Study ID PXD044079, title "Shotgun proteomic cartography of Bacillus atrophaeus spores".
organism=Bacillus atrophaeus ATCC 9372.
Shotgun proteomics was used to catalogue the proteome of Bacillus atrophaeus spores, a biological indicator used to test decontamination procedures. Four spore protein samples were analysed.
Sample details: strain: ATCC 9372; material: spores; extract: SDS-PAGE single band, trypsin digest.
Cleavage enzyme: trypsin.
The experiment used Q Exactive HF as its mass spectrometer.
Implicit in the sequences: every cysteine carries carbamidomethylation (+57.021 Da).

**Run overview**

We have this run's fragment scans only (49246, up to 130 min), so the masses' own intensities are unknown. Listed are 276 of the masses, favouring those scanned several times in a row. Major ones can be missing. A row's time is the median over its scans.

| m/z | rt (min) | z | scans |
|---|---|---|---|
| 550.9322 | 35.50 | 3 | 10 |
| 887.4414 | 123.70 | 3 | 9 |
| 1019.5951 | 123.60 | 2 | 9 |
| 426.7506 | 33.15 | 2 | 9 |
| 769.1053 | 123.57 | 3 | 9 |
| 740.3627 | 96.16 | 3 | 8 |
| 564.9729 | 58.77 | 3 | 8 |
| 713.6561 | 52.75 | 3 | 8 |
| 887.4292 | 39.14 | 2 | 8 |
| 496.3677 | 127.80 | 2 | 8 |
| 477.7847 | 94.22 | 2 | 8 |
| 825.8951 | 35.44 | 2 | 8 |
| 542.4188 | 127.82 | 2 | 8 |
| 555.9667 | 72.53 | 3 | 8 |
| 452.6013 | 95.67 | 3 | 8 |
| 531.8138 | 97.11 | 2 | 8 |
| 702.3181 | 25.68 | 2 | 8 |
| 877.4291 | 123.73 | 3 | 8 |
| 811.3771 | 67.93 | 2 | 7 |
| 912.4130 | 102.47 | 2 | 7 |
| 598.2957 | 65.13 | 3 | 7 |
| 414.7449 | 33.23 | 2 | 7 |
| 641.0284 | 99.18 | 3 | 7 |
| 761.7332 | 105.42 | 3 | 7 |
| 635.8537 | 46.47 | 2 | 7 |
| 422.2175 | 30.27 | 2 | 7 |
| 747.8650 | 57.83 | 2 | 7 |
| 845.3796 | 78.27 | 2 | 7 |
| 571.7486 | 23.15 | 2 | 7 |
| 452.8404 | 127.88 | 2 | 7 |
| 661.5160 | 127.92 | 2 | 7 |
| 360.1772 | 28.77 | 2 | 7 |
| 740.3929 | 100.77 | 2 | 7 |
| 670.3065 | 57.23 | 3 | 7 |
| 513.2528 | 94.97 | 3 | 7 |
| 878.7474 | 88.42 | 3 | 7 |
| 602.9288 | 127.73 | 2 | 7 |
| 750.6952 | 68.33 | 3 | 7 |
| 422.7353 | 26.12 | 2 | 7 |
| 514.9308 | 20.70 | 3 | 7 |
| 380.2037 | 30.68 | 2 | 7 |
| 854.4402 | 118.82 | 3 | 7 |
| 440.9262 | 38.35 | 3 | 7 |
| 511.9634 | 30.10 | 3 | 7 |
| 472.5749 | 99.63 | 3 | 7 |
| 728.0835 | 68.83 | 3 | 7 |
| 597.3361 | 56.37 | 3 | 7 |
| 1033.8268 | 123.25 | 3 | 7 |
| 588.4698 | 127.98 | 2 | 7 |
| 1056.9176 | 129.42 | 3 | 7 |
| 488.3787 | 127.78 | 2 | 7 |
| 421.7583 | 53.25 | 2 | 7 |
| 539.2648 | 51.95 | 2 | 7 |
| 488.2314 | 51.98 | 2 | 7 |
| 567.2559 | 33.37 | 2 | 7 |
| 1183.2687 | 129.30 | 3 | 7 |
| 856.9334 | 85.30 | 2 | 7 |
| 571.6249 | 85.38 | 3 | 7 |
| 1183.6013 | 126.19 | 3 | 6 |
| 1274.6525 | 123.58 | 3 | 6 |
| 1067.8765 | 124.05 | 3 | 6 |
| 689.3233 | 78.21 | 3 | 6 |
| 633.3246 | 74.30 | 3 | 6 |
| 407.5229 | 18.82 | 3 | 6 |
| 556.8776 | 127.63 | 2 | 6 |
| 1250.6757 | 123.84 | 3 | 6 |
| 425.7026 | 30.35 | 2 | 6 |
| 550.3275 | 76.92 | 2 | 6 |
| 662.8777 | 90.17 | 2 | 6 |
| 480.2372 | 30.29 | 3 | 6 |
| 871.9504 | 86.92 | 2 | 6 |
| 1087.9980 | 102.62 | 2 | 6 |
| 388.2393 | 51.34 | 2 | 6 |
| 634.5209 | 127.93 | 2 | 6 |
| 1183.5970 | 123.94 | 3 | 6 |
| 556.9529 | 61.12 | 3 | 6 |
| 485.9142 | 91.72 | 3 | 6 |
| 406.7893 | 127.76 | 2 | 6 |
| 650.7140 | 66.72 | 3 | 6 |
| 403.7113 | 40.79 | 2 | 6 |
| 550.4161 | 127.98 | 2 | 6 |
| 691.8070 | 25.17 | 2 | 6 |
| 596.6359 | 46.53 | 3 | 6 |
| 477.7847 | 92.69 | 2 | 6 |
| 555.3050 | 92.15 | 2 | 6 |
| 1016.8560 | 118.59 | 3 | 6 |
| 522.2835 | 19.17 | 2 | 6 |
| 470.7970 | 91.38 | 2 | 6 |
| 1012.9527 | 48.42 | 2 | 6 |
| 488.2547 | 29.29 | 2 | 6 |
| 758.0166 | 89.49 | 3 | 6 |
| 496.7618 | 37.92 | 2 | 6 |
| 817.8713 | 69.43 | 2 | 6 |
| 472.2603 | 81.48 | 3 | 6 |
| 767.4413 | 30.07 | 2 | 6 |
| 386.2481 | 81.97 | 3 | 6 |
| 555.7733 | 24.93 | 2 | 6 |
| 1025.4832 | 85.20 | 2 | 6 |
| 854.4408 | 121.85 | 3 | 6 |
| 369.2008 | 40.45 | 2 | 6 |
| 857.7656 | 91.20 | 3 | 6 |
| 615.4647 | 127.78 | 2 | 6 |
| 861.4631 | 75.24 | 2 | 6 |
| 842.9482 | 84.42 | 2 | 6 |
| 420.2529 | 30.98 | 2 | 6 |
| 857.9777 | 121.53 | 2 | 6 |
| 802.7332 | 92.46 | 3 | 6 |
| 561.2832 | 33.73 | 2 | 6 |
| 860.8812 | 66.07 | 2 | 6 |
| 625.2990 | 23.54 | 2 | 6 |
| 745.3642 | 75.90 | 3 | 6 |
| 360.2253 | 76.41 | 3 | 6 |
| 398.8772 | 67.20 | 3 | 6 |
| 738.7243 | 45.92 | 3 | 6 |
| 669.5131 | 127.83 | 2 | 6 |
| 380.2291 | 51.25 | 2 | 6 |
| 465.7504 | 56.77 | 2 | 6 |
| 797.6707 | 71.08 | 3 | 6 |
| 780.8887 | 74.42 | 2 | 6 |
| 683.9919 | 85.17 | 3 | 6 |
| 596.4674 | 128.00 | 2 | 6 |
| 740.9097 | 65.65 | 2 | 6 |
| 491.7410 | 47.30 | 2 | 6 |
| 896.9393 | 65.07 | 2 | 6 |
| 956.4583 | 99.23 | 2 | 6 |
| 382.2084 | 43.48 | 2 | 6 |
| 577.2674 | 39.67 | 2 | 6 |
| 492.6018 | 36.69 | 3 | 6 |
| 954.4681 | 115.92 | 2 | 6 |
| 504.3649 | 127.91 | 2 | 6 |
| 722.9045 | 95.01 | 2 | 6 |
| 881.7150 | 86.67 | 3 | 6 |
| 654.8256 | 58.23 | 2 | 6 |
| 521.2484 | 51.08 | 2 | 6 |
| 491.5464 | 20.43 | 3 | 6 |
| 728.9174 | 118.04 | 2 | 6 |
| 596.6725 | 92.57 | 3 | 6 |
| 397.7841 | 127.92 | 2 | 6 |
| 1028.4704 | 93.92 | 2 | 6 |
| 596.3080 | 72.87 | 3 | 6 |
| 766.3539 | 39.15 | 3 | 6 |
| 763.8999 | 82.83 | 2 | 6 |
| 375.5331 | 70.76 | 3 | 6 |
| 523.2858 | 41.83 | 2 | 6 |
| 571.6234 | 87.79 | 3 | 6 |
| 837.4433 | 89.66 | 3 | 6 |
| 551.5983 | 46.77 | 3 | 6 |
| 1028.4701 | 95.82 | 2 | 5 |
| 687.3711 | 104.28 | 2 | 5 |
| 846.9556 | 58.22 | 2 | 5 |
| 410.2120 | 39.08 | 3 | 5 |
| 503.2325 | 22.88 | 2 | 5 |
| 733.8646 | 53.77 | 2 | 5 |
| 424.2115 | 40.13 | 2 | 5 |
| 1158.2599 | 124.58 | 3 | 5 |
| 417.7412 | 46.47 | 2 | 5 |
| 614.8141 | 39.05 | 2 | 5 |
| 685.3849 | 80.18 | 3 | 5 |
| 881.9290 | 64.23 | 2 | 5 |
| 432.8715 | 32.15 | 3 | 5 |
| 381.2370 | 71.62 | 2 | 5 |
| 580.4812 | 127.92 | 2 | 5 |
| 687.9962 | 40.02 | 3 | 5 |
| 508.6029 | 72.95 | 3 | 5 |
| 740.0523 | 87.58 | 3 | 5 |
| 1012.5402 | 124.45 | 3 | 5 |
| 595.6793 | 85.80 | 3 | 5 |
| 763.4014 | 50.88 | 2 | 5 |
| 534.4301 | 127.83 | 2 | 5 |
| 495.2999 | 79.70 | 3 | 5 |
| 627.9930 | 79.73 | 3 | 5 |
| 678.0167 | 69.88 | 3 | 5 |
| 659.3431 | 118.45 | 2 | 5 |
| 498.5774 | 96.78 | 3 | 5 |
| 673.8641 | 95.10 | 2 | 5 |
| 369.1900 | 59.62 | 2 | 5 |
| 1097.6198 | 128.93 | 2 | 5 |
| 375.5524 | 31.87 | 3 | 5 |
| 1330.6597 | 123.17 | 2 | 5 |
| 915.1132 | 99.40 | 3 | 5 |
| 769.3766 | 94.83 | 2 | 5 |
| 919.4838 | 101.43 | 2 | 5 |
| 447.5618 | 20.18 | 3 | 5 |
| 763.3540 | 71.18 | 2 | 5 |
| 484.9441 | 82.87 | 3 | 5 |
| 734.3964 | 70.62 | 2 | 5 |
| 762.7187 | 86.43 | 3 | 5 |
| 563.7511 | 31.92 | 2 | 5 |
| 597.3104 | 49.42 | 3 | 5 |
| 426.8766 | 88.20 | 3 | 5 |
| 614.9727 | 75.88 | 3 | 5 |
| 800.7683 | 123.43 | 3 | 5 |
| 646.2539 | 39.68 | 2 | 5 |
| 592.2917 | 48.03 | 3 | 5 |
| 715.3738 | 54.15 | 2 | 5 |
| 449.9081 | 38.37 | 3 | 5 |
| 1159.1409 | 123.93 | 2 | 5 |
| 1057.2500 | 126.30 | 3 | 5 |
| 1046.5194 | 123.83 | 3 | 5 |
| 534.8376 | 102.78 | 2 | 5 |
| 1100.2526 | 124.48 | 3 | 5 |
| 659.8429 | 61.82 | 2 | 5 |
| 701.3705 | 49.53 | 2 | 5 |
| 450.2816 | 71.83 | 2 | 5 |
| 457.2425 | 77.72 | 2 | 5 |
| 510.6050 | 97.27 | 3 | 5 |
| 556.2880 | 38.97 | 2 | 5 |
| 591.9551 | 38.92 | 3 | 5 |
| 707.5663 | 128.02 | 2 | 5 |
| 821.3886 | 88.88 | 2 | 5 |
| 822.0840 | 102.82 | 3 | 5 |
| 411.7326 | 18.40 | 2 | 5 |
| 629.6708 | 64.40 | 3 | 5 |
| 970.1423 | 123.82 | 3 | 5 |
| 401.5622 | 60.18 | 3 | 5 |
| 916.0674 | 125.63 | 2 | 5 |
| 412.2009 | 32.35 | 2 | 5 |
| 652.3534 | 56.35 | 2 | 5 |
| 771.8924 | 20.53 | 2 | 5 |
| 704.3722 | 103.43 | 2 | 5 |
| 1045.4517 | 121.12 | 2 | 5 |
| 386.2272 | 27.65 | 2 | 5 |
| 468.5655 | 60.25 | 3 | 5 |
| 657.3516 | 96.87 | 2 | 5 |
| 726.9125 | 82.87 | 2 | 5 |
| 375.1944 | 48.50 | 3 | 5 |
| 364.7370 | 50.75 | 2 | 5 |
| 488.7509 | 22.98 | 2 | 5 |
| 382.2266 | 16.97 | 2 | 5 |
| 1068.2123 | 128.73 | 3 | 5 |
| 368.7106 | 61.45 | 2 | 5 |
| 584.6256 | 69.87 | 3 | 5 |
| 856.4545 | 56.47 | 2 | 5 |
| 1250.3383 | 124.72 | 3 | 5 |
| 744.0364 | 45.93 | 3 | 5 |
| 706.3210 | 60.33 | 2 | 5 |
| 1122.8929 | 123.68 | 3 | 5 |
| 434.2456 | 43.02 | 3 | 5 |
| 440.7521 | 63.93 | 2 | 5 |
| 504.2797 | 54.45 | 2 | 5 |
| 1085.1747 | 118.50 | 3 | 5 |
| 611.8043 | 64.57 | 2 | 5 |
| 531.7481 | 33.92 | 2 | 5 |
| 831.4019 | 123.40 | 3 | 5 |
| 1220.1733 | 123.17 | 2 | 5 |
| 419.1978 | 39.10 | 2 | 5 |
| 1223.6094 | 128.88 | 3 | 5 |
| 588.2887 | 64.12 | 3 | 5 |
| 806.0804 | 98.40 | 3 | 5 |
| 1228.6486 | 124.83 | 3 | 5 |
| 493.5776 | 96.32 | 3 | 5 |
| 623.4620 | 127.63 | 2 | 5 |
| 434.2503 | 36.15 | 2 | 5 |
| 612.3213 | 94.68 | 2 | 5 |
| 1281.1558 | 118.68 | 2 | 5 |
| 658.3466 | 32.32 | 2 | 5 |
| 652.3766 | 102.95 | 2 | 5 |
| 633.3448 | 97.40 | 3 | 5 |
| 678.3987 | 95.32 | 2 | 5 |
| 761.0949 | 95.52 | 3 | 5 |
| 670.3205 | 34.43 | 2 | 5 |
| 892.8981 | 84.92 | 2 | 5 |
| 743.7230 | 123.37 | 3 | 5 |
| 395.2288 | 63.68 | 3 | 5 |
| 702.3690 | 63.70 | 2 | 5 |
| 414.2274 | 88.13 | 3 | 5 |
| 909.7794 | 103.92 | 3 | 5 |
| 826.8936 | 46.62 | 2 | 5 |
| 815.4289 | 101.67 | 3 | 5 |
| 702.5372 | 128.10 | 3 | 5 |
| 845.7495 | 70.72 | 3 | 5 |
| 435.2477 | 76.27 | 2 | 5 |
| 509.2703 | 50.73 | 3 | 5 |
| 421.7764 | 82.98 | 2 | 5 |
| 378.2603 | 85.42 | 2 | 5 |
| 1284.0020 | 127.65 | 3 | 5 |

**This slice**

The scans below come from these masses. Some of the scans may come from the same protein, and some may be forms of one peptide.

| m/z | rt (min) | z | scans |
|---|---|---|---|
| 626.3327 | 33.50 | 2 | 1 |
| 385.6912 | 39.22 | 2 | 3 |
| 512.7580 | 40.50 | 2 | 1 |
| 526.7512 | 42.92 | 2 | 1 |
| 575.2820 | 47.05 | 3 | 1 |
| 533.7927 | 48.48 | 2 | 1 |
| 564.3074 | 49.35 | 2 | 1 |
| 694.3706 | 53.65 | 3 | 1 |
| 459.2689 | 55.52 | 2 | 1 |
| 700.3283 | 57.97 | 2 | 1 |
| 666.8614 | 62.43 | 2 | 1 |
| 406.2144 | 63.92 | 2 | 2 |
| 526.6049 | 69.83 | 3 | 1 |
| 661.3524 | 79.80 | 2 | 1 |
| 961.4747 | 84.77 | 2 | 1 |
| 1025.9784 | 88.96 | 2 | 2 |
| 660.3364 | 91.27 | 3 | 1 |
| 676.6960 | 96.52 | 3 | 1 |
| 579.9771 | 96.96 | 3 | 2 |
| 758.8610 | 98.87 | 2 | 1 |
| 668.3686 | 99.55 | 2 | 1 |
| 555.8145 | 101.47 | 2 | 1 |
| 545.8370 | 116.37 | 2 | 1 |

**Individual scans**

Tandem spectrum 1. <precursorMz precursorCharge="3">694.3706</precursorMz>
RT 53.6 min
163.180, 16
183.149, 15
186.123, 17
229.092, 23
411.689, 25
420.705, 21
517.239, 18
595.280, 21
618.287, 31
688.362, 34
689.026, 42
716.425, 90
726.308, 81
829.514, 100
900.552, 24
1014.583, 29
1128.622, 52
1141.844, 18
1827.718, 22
Ranking:
#1 QQNKDEPINNALAEQLKK: 90%
Source protein: DNA topoisomerase 3 (topB, A0ABM5M4I6)
Interpreted peaks:
  229.092 internal NN
  411.689 b7-18^2
  618.287 b11-17^2
  688.362 precursor-18^3
  716.425 y6
  726.308 b6-17
  829.514 y7
  900.552 y8
  1014.583 y9
  1128.622 y10

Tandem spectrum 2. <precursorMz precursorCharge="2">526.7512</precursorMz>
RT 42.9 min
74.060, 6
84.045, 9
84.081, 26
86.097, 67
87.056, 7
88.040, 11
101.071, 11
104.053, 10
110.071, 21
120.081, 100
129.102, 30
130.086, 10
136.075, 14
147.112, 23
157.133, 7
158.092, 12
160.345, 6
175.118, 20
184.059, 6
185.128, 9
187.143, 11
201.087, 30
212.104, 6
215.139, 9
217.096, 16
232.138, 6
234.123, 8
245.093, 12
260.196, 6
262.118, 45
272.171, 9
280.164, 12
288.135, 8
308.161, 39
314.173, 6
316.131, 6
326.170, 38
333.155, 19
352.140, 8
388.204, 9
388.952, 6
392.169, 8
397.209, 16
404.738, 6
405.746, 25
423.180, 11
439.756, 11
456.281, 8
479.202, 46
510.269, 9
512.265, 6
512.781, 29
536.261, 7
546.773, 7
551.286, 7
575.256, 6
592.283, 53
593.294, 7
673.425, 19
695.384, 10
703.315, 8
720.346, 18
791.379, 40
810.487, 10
Ranking:
#1 FNAQLSCGR: 99%
Source protein: DNA topoisomerase 3 (topB, A0ABM5M4I6)
Interpreted peaks:
  84.045 imm. Q-17
  86.097 imm. L/I
  87.056 imm. N
  101.071 imm. Q
  120.081 imm. F
  158.092 y1-17
  175.118 y1
  232.138 y2
  234.123 a2
  245.093 b2-17
  262.118 b2
  288.135 y5-17^2
  316.131 b3-17
  333.155 b3
  392.169 y3
  479.202 y4
  575.256 y5-17
  592.283 y5
  703.315 y6-17
  720.346 y6
  791.379 y7

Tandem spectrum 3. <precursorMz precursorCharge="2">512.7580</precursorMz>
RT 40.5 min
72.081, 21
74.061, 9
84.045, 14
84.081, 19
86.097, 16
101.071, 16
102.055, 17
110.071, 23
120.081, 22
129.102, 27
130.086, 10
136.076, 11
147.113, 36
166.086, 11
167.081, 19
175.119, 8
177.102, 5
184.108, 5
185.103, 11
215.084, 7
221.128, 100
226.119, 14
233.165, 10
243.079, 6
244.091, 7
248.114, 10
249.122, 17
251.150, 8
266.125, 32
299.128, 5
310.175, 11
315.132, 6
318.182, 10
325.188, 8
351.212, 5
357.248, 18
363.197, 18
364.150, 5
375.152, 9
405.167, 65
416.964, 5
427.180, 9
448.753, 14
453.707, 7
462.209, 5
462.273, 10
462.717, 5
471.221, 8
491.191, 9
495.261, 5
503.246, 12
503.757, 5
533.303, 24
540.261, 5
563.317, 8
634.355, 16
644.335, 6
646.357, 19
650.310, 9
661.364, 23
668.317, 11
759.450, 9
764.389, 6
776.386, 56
Ranking:
#1 TFDQAVTSR: 99%
Source protein: DNA topoisomerase 3 (topB, A0ABM5M4I6)
Interpreted peaks:
  72.081 imm. V
  74.061 a1
  84.045 imm. Q-17
  101.071 imm. Q
  120.081 imm. F
  175.119 y1
  221.128 a2
  249.122 b2
  315.132 internal DQA
  363.197 y3
  364.150 b3
  503.757 precursor-18^2
  533.303 y5
  644.335 y6-17
  661.364 y6
  776.386 y7
Another precursor seems to contribute: GAHIGTMPLK, 2+, precursor 512.78. Ions: y1 147.113, b3 266.125, y3 357.248, y6 646.357, b7 668.317

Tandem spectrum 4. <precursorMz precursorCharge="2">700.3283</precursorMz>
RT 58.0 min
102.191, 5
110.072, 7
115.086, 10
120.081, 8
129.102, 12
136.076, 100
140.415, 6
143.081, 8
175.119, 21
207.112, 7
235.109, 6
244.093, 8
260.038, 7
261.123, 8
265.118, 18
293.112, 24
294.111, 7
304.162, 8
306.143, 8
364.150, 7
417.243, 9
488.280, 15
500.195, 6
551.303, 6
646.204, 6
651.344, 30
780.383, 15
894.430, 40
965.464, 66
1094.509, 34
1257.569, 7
Ranking:
#1 AAYEANEYAIER: 99%
Source protein: Molybdenum cofactor biosynthesis protein MoaE (BATR1942_04915, A0ABM5LVQ2)
Interpreted peaks:
  115.086 a2
  136.076 imm. Y
  143.081 b2
  175.119 y1
  244.093 internal NE
  265.118 internal YE-28
  293.112 internal YE
  304.162 y2
  306.143 b3
  364.150 internal AYE
  417.243 y3
  488.280 y4
  651.344 y5
  780.383 y6
  894.430 y7
  965.464 y8
  1094.509 y9
  1257.569 y10

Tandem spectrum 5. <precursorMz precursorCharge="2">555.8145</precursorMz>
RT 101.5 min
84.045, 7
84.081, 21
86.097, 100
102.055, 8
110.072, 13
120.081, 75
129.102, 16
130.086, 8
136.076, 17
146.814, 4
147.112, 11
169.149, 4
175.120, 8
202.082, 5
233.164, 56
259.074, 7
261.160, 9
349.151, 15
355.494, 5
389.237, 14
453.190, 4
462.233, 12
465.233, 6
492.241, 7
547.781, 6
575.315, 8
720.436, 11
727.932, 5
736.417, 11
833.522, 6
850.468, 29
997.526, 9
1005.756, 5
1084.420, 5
Ranking:
#1 LFNSFLIEK: 99%
Source protein: DNA topoisomerase 3 (topB, A0ABM5M4I6)
Interpreted peaks:
  84.045 imm. E-18
  84.081 imm. K-17
  86.097 imm. L/I
  102.055 imm. E
  120.081 imm. F
  129.102 y1-18
  130.086 y1-17
  147.112 y1
  202.082 internal NS
  233.164 a2
  261.160 b2
  349.151 internal FNS
  389.237 y3
  462.233 b4
  736.417 y6
  850.468 y7
  997.526 y8

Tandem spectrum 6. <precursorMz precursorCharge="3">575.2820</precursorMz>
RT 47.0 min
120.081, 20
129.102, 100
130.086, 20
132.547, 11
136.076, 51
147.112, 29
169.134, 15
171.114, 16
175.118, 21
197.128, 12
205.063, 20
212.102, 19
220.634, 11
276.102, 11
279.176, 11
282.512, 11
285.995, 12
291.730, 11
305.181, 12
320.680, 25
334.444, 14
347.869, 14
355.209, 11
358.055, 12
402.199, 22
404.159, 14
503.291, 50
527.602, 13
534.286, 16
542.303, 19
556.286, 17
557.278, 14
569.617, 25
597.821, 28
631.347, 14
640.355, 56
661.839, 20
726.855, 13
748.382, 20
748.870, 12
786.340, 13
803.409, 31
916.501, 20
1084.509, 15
Ranking:
#1 SGKEYENLYHSAVAR: 90%
Source protein: DNA topoisomerase 3 (topB, A0ABM5M4I6)
Interpreted peaks:
  136.076 imm. Y
  175.118 y1
  320.680 y6^2
  402.199 b4
  503.291 y5
  569.617 precursor-17^3
  640.355 y6
  661.839 y11^2
  803.409 y7
  916.501 y8
  1084.509 b9

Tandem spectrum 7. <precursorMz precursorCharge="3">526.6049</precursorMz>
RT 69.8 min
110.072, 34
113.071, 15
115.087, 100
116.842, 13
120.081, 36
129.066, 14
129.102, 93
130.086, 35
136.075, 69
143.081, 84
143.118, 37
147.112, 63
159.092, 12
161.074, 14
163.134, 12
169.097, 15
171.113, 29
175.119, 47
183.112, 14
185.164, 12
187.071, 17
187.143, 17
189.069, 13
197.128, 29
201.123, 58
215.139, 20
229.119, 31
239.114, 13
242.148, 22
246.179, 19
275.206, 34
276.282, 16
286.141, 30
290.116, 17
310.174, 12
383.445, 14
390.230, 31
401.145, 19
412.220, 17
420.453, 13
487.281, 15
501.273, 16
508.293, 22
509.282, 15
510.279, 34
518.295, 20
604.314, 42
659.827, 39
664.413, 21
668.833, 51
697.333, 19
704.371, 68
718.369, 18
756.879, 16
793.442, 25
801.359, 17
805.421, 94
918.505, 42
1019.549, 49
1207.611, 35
Ranking:
#1 AAVEGMTLTWQDKK: 99%
Source protein: DNA topoisomerase 3 (topB, A0ABM5M4I6)
Interpreted peaks:
  115.087 a2
  129.102 y1-18
  130.086 y1-17
  143.081 b2
  143.118 internal AV-28
  147.112 y1
  159.092 imm. W
  161.074 internal GM-28
  171.113 internal AV
  187.071 internal EG
  187.143 internal TL-28
  189.069 internal GM
  197.128 internal TL-18
  201.123 internal VE-28
  215.139 internal TL
  229.119 internal VE
  242.148 b3
  275.206 y2
  286.141 internal VEG
  290.116 internal GMT
  390.230 y3
  501.273 y4-17
  510.279 y8^2
  518.295 y4
  604.314 y10^2
  659.827 y11-18^2
  668.833 y11^2
  704.371 y5
  718.369 y12^2
  805.421 y6
  918.505 y7
  1019.549 y8
  1207.611 y10

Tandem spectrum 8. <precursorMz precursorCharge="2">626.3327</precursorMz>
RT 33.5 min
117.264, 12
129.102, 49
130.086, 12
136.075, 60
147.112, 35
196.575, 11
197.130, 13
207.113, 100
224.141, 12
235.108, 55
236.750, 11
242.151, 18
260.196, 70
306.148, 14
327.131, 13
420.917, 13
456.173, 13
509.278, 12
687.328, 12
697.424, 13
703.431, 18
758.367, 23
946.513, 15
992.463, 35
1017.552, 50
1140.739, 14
Ranking:
#1 AYANETVKDIK: 99%
Source protein: DNA topoisomerase 3 (topB, A0ABM5M4I6)
Interpreted peaks:
  129.102 y1-18
  130.086 y1-17
  136.075 imm. Y
  147.112 y1
  207.113 a2
  235.108 b2
  260.196 y2
  306.148 b3
  509.278 y9^2
  703.431 y6
  946.513 y8
  992.463 b9
  1017.552 y9

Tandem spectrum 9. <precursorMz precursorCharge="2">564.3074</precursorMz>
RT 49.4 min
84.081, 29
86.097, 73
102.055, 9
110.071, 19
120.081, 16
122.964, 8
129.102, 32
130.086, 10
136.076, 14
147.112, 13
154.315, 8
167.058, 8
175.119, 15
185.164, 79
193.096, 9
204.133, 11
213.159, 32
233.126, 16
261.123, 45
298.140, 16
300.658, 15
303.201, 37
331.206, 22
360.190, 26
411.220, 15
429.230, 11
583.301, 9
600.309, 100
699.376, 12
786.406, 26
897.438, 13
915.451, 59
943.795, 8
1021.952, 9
Ranking:
#1 IVESVPGDGVR: 99%
Source protein: YycO (BATR1942_18205, A0ABM5M314)
Interpreted peaks:
  86.097 imm. L/I
  102.055 imm. E
  175.119 y1
  185.164 a2
  213.159 b2
  300.658 y6^2
  331.206 y3
  411.220 b4-18
  429.230 b4
  600.309 y6
  699.376 y7
  786.406 y8
  897.438 y9-18
  915.451 y9

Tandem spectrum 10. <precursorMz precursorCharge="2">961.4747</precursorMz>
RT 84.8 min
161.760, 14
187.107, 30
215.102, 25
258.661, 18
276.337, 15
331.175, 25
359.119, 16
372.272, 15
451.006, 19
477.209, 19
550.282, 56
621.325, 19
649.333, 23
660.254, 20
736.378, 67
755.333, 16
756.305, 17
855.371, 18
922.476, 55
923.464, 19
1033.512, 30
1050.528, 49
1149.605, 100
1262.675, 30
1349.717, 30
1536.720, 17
Ranking:
#1 DVEDNSIVQSVSVTSSQK: 90%
Source protein: YycO (BATR1942_18205, A0ABM5M314)
Interpreted peaks:
  187.107 a2
  215.102 b2
  359.119 internal EDN
  550.282 y5
  660.254 b6
  736.378 y7
  755.333 b7-18
  756.305 b7-17
  855.371 b8-17
  922.476 y9
  1033.512 y10-17
  1050.528 y10
  1149.605 y11
  1262.675 y12
  1349.717 y13

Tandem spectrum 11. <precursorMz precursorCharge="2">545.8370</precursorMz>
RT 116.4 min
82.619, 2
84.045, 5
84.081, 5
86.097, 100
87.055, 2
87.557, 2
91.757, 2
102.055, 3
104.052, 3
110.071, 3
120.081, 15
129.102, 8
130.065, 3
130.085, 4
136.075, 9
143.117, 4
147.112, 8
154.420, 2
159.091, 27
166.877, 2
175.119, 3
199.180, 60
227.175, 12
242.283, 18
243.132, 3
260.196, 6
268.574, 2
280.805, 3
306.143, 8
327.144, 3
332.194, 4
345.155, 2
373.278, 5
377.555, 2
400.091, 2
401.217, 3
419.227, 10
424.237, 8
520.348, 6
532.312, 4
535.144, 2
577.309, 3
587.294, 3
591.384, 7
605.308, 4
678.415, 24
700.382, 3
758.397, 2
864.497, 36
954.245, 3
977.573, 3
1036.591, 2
Ranking:
#1 LLWSAFLLK: 99%
Source protein: YycO (BATR1942_18205, A0ABM5M314)
Interpreted peaks:
  84.081 imm. K-17
  86.097 imm. L/I
  120.081 imm. F
  129.102 y1-18
  130.085 y1-17
  147.112 y1
  159.091 imm. W
  199.180 a2
  227.175 b2
  260.196 y2
  306.143 internal SAF
  327.144 internal WSA-18
  332.194 internal AFL
  345.155 internal WSA
  373.278 y3
  419.227 internal SAFL
  424.237 y7-17^2
  520.348 y4
  591.384 y5
  678.415 y6
  700.382 b6-18
  864.497 y7
  977.573 y8

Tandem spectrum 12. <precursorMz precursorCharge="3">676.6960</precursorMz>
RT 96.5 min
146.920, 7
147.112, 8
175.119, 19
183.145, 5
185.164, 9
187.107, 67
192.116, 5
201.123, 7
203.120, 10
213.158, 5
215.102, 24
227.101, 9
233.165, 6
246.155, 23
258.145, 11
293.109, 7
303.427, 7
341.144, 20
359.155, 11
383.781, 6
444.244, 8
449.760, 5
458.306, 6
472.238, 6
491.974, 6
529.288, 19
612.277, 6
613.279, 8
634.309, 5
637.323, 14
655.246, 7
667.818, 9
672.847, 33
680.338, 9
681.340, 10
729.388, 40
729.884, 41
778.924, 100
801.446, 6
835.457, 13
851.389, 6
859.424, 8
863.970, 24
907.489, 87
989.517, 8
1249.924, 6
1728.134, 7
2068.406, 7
Ranking:
#1 DVSGIVIATDAGREGELVAR: 99%
Source protein: DNA topoisomerase 3 (topB, A0ABM5M4I6)
Interpreted peaks:
  175.119 y1
  185.164 internal IV-28
  187.107 a2
  213.158 internal IV
  215.102 b2
  246.155 y2
  258.145 internal SGI
  341.144 b4-18
  359.155 b4
  444.244 a5
  458.306 y4
  472.238 b5
  529.288 y10^2
  637.323 y12^2
  672.847 y13^2
  729.388 y14^2
  729.884 y14^2 iso1
  778.924 y15^2
  835.457 y16^2
  863.970 y17^2
  907.489 y18^2

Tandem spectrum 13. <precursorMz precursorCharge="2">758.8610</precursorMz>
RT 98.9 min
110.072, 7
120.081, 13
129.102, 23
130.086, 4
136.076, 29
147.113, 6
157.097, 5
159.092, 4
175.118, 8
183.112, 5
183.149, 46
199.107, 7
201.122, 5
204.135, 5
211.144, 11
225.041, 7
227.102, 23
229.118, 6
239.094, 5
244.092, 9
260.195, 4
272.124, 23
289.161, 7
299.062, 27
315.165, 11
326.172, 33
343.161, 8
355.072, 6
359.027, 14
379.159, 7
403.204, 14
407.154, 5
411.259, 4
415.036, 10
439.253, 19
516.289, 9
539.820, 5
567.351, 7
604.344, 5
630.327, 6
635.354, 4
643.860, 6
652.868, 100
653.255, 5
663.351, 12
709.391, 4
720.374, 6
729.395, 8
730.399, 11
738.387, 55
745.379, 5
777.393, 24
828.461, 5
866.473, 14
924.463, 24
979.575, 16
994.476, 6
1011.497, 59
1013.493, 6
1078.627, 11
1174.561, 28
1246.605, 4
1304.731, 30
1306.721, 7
Ranking:
#1 VGDAYSFNFINNR: 99%
Source protein: YycO (BATR1942_18205, A0ABM5M314)
Interpreted peaks:
  120.081 imm. F
  129.102 a2
  136.076 imm. Y
  157.097 b2
  175.118 y1
  244.092 internal GDA
  272.124 b3
  289.161 y2
  315.165 a4
  343.161 b4
  403.204 y3
  407.154 internal GDAY
  516.289 y4
  663.351 y5
  777.393 y6
  924.463 y7
  994.476 y8-17
  1011.497 y8
  1174.561 y9

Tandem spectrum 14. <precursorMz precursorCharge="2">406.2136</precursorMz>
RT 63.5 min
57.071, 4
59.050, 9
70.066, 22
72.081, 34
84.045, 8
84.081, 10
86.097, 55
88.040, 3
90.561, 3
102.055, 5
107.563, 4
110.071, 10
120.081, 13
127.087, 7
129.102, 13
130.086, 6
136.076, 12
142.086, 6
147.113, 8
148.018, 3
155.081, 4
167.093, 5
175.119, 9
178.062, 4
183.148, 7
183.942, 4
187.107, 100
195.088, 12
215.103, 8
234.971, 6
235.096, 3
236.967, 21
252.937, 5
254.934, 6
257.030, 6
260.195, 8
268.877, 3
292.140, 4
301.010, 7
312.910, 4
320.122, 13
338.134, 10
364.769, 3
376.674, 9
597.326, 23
Ranking:
#1 DVSSYLK: 80%
Source protein: DNA topoisomerase 3 (topB, A0ABM5M4I6), if the peptide is right
Interpreted peaks:
  72.081 imm. V
  84.081 imm. K-17
  86.097 imm. L/I
  88.040 a1
  129.102 y1-18
  130.086 y1-17
  136.076 imm. Y
  147.113 y1
  187.107 a2
  215.103 b2
  260.195 y2
  320.122 internal SSY-18
  338.134 internal SSY
  597.326 y5

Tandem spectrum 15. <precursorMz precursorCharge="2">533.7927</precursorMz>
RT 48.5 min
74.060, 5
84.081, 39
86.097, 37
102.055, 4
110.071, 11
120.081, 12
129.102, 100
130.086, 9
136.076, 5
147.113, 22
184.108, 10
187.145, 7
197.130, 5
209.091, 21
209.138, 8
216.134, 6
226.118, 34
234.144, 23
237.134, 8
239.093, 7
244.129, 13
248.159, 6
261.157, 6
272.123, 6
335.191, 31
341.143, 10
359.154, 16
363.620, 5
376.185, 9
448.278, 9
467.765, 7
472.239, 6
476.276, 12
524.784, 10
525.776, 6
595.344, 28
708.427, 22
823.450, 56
Ranking:
#1 DKDIFITSK: 99%
Source protein: DNA topoisomerase 3 (topB, A0ABM5M4I6)
Interpreted peaks:
  74.060 imm. T
  84.081 imm. K-17
  86.097 imm. L/I
  120.081 imm. F
  129.102 y1-18
  130.086 y1-17
  147.113 y1
  216.134 a2
  226.118 b2-18
  234.144 y2
  244.129 b2
  261.157 internal IF
  335.191 y3
  341.143 b3-18
  359.154 b3
  376.185 internal DIF
  448.278 y4
  467.765 y8-17^2
  472.239 b4
  476.276 y8^2
  524.784 precursor-18^2
  595.344 y5
  708.427 y6
  823.450 y7

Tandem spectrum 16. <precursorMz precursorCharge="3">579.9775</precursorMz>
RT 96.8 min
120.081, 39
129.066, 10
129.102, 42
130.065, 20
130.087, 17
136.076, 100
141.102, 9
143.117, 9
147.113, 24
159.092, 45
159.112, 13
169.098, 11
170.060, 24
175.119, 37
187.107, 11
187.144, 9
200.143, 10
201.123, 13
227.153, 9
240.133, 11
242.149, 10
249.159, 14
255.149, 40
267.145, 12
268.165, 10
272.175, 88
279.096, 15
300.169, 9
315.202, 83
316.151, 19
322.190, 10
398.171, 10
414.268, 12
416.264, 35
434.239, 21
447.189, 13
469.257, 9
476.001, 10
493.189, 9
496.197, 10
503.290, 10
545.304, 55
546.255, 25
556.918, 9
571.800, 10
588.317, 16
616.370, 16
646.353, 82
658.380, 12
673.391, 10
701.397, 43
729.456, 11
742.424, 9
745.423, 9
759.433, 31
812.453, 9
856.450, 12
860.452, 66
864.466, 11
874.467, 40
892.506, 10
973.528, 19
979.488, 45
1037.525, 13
Ranking:
#1 KSFAPGLYDLTELQR: 99%
Source protein: DNA topoisomerase 3 (topB, A0ABM5M4I6)
Interpreted peaks:
  120.081 imm. F
  136.076 imm. Y
  175.119 y1
  268.165 internal PGL
  416.264 y3
  434.239 b4
  545.304 y4
  546.255 internal PGLYD
  588.317 b6
  646.353 y5
  701.397 b7
  759.433 y6
  856.450 y7-18
  864.466 b8
  874.467 y7
  979.488 b9
  1037.525 y8

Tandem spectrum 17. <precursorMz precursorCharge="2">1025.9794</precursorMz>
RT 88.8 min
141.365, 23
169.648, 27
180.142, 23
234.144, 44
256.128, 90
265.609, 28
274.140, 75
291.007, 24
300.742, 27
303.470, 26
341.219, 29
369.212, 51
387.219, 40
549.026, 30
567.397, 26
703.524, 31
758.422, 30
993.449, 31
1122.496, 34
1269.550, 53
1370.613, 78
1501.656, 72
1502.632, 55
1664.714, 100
Ranking: not identified

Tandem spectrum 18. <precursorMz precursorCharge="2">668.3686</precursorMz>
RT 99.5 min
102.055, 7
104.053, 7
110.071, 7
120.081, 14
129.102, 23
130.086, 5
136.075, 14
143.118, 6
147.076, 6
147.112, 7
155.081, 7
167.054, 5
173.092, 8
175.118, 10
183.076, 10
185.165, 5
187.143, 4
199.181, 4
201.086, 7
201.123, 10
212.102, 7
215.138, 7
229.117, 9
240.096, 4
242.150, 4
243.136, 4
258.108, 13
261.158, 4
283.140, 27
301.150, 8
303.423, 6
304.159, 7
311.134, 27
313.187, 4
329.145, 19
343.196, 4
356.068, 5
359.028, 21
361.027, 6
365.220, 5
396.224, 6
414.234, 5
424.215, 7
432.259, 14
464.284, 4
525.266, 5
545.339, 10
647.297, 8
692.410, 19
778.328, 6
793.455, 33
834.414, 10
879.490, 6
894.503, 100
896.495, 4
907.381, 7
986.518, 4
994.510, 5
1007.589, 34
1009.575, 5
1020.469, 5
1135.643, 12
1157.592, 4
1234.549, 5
Ranking:
#1 EAGAITTFIGTVR: 99%
Source protein: Molybdenum cofactor biosynthesis protein MoaE (BATR1942_04915, A0ABM5LVQ2)
Interpreted peaks:
  102.055 a1
  120.081 imm. F
  173.092 a2
  175.118 y1
  183.076 b2-18
  187.143 internal IT-28
  201.086 b2
  201.123 internal TV
  215.138 internal IT
  240.096 b3-18
  242.150 internal GAI
  258.108 b3
  261.158 internal FI
  301.150 a4
  311.134 b4-18
  313.187 internal AGAI
  329.145 b4
  343.196 internal GAIT
  424.215 b5-18
  432.259 y4
  525.266 b6-18
  545.339 y5
  692.410 y6
  793.455 y7
  894.503 y8
  1007.589 y9
  1135.643 y11
Another precursor seems to contribute: GSITLDGKDVLEMEVDER, 3+, precursor 669.33. Ions: y2 304.159, y5 647.297, y7 907.381, b10 986.518, y8 1020.469

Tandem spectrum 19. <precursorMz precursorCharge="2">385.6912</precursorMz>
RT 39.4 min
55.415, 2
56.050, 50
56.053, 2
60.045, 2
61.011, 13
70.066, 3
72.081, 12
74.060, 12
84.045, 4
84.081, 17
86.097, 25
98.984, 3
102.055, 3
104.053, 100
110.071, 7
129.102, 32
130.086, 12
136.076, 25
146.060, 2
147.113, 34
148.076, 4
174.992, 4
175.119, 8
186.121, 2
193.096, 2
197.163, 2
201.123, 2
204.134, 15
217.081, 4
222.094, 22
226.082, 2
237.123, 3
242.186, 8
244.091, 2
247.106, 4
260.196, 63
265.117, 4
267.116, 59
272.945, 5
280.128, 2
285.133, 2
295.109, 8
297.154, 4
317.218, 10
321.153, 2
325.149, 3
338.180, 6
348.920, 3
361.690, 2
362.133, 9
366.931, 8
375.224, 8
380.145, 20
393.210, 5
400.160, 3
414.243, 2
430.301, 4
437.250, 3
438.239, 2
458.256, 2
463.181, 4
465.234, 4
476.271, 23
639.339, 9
Ranking: no reliable match

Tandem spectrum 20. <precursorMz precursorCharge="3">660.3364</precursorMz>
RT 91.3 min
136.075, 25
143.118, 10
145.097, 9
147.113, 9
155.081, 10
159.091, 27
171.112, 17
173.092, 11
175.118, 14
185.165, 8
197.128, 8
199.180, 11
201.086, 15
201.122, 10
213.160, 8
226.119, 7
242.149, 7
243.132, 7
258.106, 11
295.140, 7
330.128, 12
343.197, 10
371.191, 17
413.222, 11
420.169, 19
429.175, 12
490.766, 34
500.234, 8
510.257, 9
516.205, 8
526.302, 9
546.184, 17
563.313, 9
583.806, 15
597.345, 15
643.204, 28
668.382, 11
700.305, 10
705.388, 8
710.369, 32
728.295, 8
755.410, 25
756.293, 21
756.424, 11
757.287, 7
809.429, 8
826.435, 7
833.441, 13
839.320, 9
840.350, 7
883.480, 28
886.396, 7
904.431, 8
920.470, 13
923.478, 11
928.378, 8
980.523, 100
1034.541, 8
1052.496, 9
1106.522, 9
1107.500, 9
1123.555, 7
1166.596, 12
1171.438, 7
Ranking:
#1 IGAEIEAEWPGASAAITHR: 99%
Source protein: Molybdenum cofactor biosynthesis protein MoaE (BATR1942_04915, A0ABM5LVQ2)
Interpreted peaks:
  143.118 a2
  155.081 internal PG
  159.091 imm. W
  171.112 b2
  173.092 internal AE-28
  175.118 y1
  201.086 internal AE
  226.119 internal PGA
  242.149 b3
  243.132 internal EI
  258.106 internal GAE
  330.128 internal EAE
  343.197 a4
  371.191 b4
  413.222 y3
  490.766 y10^2
  516.205 internal EAEW
  583.806 y11^2
  597.345 y5
  668.382 y6
  755.410 y7
  809.429 y8-17
  883.480 y9
  980.523 y10
  1166.596 y11

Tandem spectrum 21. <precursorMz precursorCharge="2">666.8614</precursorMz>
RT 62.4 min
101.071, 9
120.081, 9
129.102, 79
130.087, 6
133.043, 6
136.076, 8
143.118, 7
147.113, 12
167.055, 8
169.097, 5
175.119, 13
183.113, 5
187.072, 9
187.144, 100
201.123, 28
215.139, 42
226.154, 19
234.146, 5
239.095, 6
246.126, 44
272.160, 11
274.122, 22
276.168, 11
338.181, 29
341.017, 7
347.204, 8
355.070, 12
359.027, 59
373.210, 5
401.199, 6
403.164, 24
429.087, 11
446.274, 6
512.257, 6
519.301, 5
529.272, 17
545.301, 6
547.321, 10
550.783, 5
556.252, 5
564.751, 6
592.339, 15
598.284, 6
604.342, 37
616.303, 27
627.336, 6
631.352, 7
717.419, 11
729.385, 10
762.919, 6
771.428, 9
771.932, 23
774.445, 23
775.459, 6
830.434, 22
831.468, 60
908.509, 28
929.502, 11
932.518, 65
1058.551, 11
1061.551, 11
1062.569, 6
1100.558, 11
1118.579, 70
Ranking:
#1 TLGETGGLGTVATR: 99%
Source protein: DNA topoisomerase 3 (topB, A0ABM5M4I6)
Interpreted peaks:
  175.119 y1
  183.113 internal TV-18
  187.072 internal GE
  187.144 a2
  201.123 internal TV
  215.139 b2
  272.160 b3
  276.168 y2
  347.204 y3
  373.210 a4
  401.199 b4
  446.274 y4
  547.321 y5
  550.783 y12-18^2
  598.284 b7-18
  604.342 y6
  616.303 b7
  717.419 y7
  729.385 b8
  774.445 y8
  831.468 y9
  932.518 y10
  1061.551 y11
  1100.558 y12-18
  1118.579 y12

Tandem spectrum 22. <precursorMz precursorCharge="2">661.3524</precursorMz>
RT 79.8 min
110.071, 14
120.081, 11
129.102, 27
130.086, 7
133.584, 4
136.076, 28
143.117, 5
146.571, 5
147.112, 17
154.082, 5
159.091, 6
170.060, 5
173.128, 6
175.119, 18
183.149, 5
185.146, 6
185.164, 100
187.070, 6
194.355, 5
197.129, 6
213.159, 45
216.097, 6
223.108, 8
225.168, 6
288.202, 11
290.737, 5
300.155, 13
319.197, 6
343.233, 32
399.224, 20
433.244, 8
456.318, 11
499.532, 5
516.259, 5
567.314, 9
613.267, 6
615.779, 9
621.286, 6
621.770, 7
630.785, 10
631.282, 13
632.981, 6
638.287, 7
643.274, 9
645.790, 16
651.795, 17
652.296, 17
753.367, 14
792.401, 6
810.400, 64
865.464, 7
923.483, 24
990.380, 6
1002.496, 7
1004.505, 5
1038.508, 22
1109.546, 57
Ranking:
#1 VIADIGGETFTAK: 99%
Source protein: DNA topoisomerase 3 (topB, A0ABM5M4I6)
Interpreted peaks:
  120.081 imm. F
  129.102 y1-18
  130.086 y1-17
  147.112 y1
  185.164 a2
  187.070 internal AD
  213.159 b2
  300.155 internal IAD
  319.197 y3
  399.224 b4
  567.314 y5
  810.400 y8
  923.483 y9
  1038.508 y10
  1109.546 y11

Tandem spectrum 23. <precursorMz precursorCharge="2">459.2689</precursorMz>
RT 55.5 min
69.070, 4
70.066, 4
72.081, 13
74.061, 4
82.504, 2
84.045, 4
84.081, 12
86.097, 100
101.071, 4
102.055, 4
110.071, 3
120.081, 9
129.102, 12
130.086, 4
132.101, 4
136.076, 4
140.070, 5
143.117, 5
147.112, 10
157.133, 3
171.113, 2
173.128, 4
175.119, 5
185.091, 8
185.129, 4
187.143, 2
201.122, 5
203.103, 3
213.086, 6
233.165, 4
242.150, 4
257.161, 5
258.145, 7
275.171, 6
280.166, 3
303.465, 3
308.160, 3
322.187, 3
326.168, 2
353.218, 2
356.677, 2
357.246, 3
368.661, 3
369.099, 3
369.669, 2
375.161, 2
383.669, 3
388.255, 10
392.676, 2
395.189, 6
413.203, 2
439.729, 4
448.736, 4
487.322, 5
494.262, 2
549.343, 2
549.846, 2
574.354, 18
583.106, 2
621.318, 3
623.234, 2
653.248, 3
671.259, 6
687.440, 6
Ranking:
#1 ETLSVLQK: 99%
Source protein: DNA topoisomerase 3 (topB, A0ABM5M4I6)
Interpreted peaks:
  72.081 imm. V
  74.061 imm. T
  84.045 imm. E-18
  84.081 imm. K-17
  86.097 imm. L/I
  101.071 imm. Q
  102.055 a1
  129.102 y1-18
  130.086 y1-17
  147.112 y1
  173.128 internal LS-28
  201.122 internal LS
  203.103 a2
  213.086 b2-18
  242.150 internal LQ
  257.161 y2-18
  258.145 y2-17
  275.171 y2
  326.168 b3-18
  388.255 y3
  413.203 b4-18
  487.322 y4
  574.354 y5
  687.440 y6

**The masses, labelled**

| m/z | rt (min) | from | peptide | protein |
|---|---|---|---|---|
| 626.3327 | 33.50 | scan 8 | AYANETVKDIK | topB |
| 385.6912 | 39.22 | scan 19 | not assigned | - |
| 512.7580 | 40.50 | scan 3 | TFDQAVTSR | topB |
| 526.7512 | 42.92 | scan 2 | FNAQLSCGR | topB |
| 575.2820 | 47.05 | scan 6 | SGKEYENLYHSAVAR | topB |
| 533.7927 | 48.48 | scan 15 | DKDIFITSK | topB |
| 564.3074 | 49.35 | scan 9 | IVESVPGDGVR | YycO (A0ABM5M314) |
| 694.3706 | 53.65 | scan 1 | QQNKDEPINNALAEQLKK | topB |
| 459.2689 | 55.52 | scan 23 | ETLSVLQK | topB |
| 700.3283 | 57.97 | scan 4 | AAYEANEYAIER | Molybdenum cofactor biosynthesis protein MoaE (A0ABM5LVQ2) |
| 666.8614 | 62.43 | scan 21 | TLGETGGLGTVATR | topB |
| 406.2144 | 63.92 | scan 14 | DVSSYLK (uncertain) | topB, if the peptide is right |
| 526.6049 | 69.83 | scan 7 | AAVEGMTLTWQDKK | topB |
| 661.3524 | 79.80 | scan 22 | VIADIGGETFTAK | topB |
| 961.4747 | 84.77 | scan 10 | DVEDNSIVQSVSVTSSQK | YycO (A0ABM5M314) |
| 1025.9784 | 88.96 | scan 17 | not assigned | - |
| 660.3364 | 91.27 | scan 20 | IGAEIEAEWPGASAAITHR | Molybdenum cofactor biosynthesis protein MoaE (A0ABM5LVQ2) |
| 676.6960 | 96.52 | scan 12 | DVSGIVIATDAGREGELVAR | topB |
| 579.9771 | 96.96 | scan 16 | KSFAPGLYDLTELQR | topB |
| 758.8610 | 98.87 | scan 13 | VGDAYSFNFINNR | YycO (A0ABM5M314) |
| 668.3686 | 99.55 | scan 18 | EAGAITTFIGTVR | Molybdenum cofactor biosynthesis protein MoaE (A0ABM5LVQ2) |
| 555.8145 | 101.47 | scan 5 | LFNSFLIEK | topB |
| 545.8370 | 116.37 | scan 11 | LLWSAFLLK | YycO (A0ABM5M314) |

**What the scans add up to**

- Scans 1, 2, 3, 5, 6, 7, 8, 12, 15, 16, 21, 22 and 23: 13 peptides of DNA topoisomerase 3 (topB, A0ABM5M4I6). These scans cover residues 96-115, 149-163, 182-190, 219-232, 238-246, 267-281, 293-300, 410-422, 505-518, 525-533, 535-543, 587-597 and 706-723 of its 728 residues. Scan 14 may belong here too.
- Scans 4, 18 and 20: 3 peptides of Molybdenum cofactor biosynthesis protein MoaE (BATR1942_04915, A0ABM5LVQ2). These scans cover residues 24-36, 63-81 and 103-114 of its 157 residues.
- Scans 9, 10, 11 and 13: 4 peptides of YycO (BATR1942_18205, A0ABM5M314). These scans cover residues 139-149, 157-174, 185-197 and 210-218 of its 249 residues.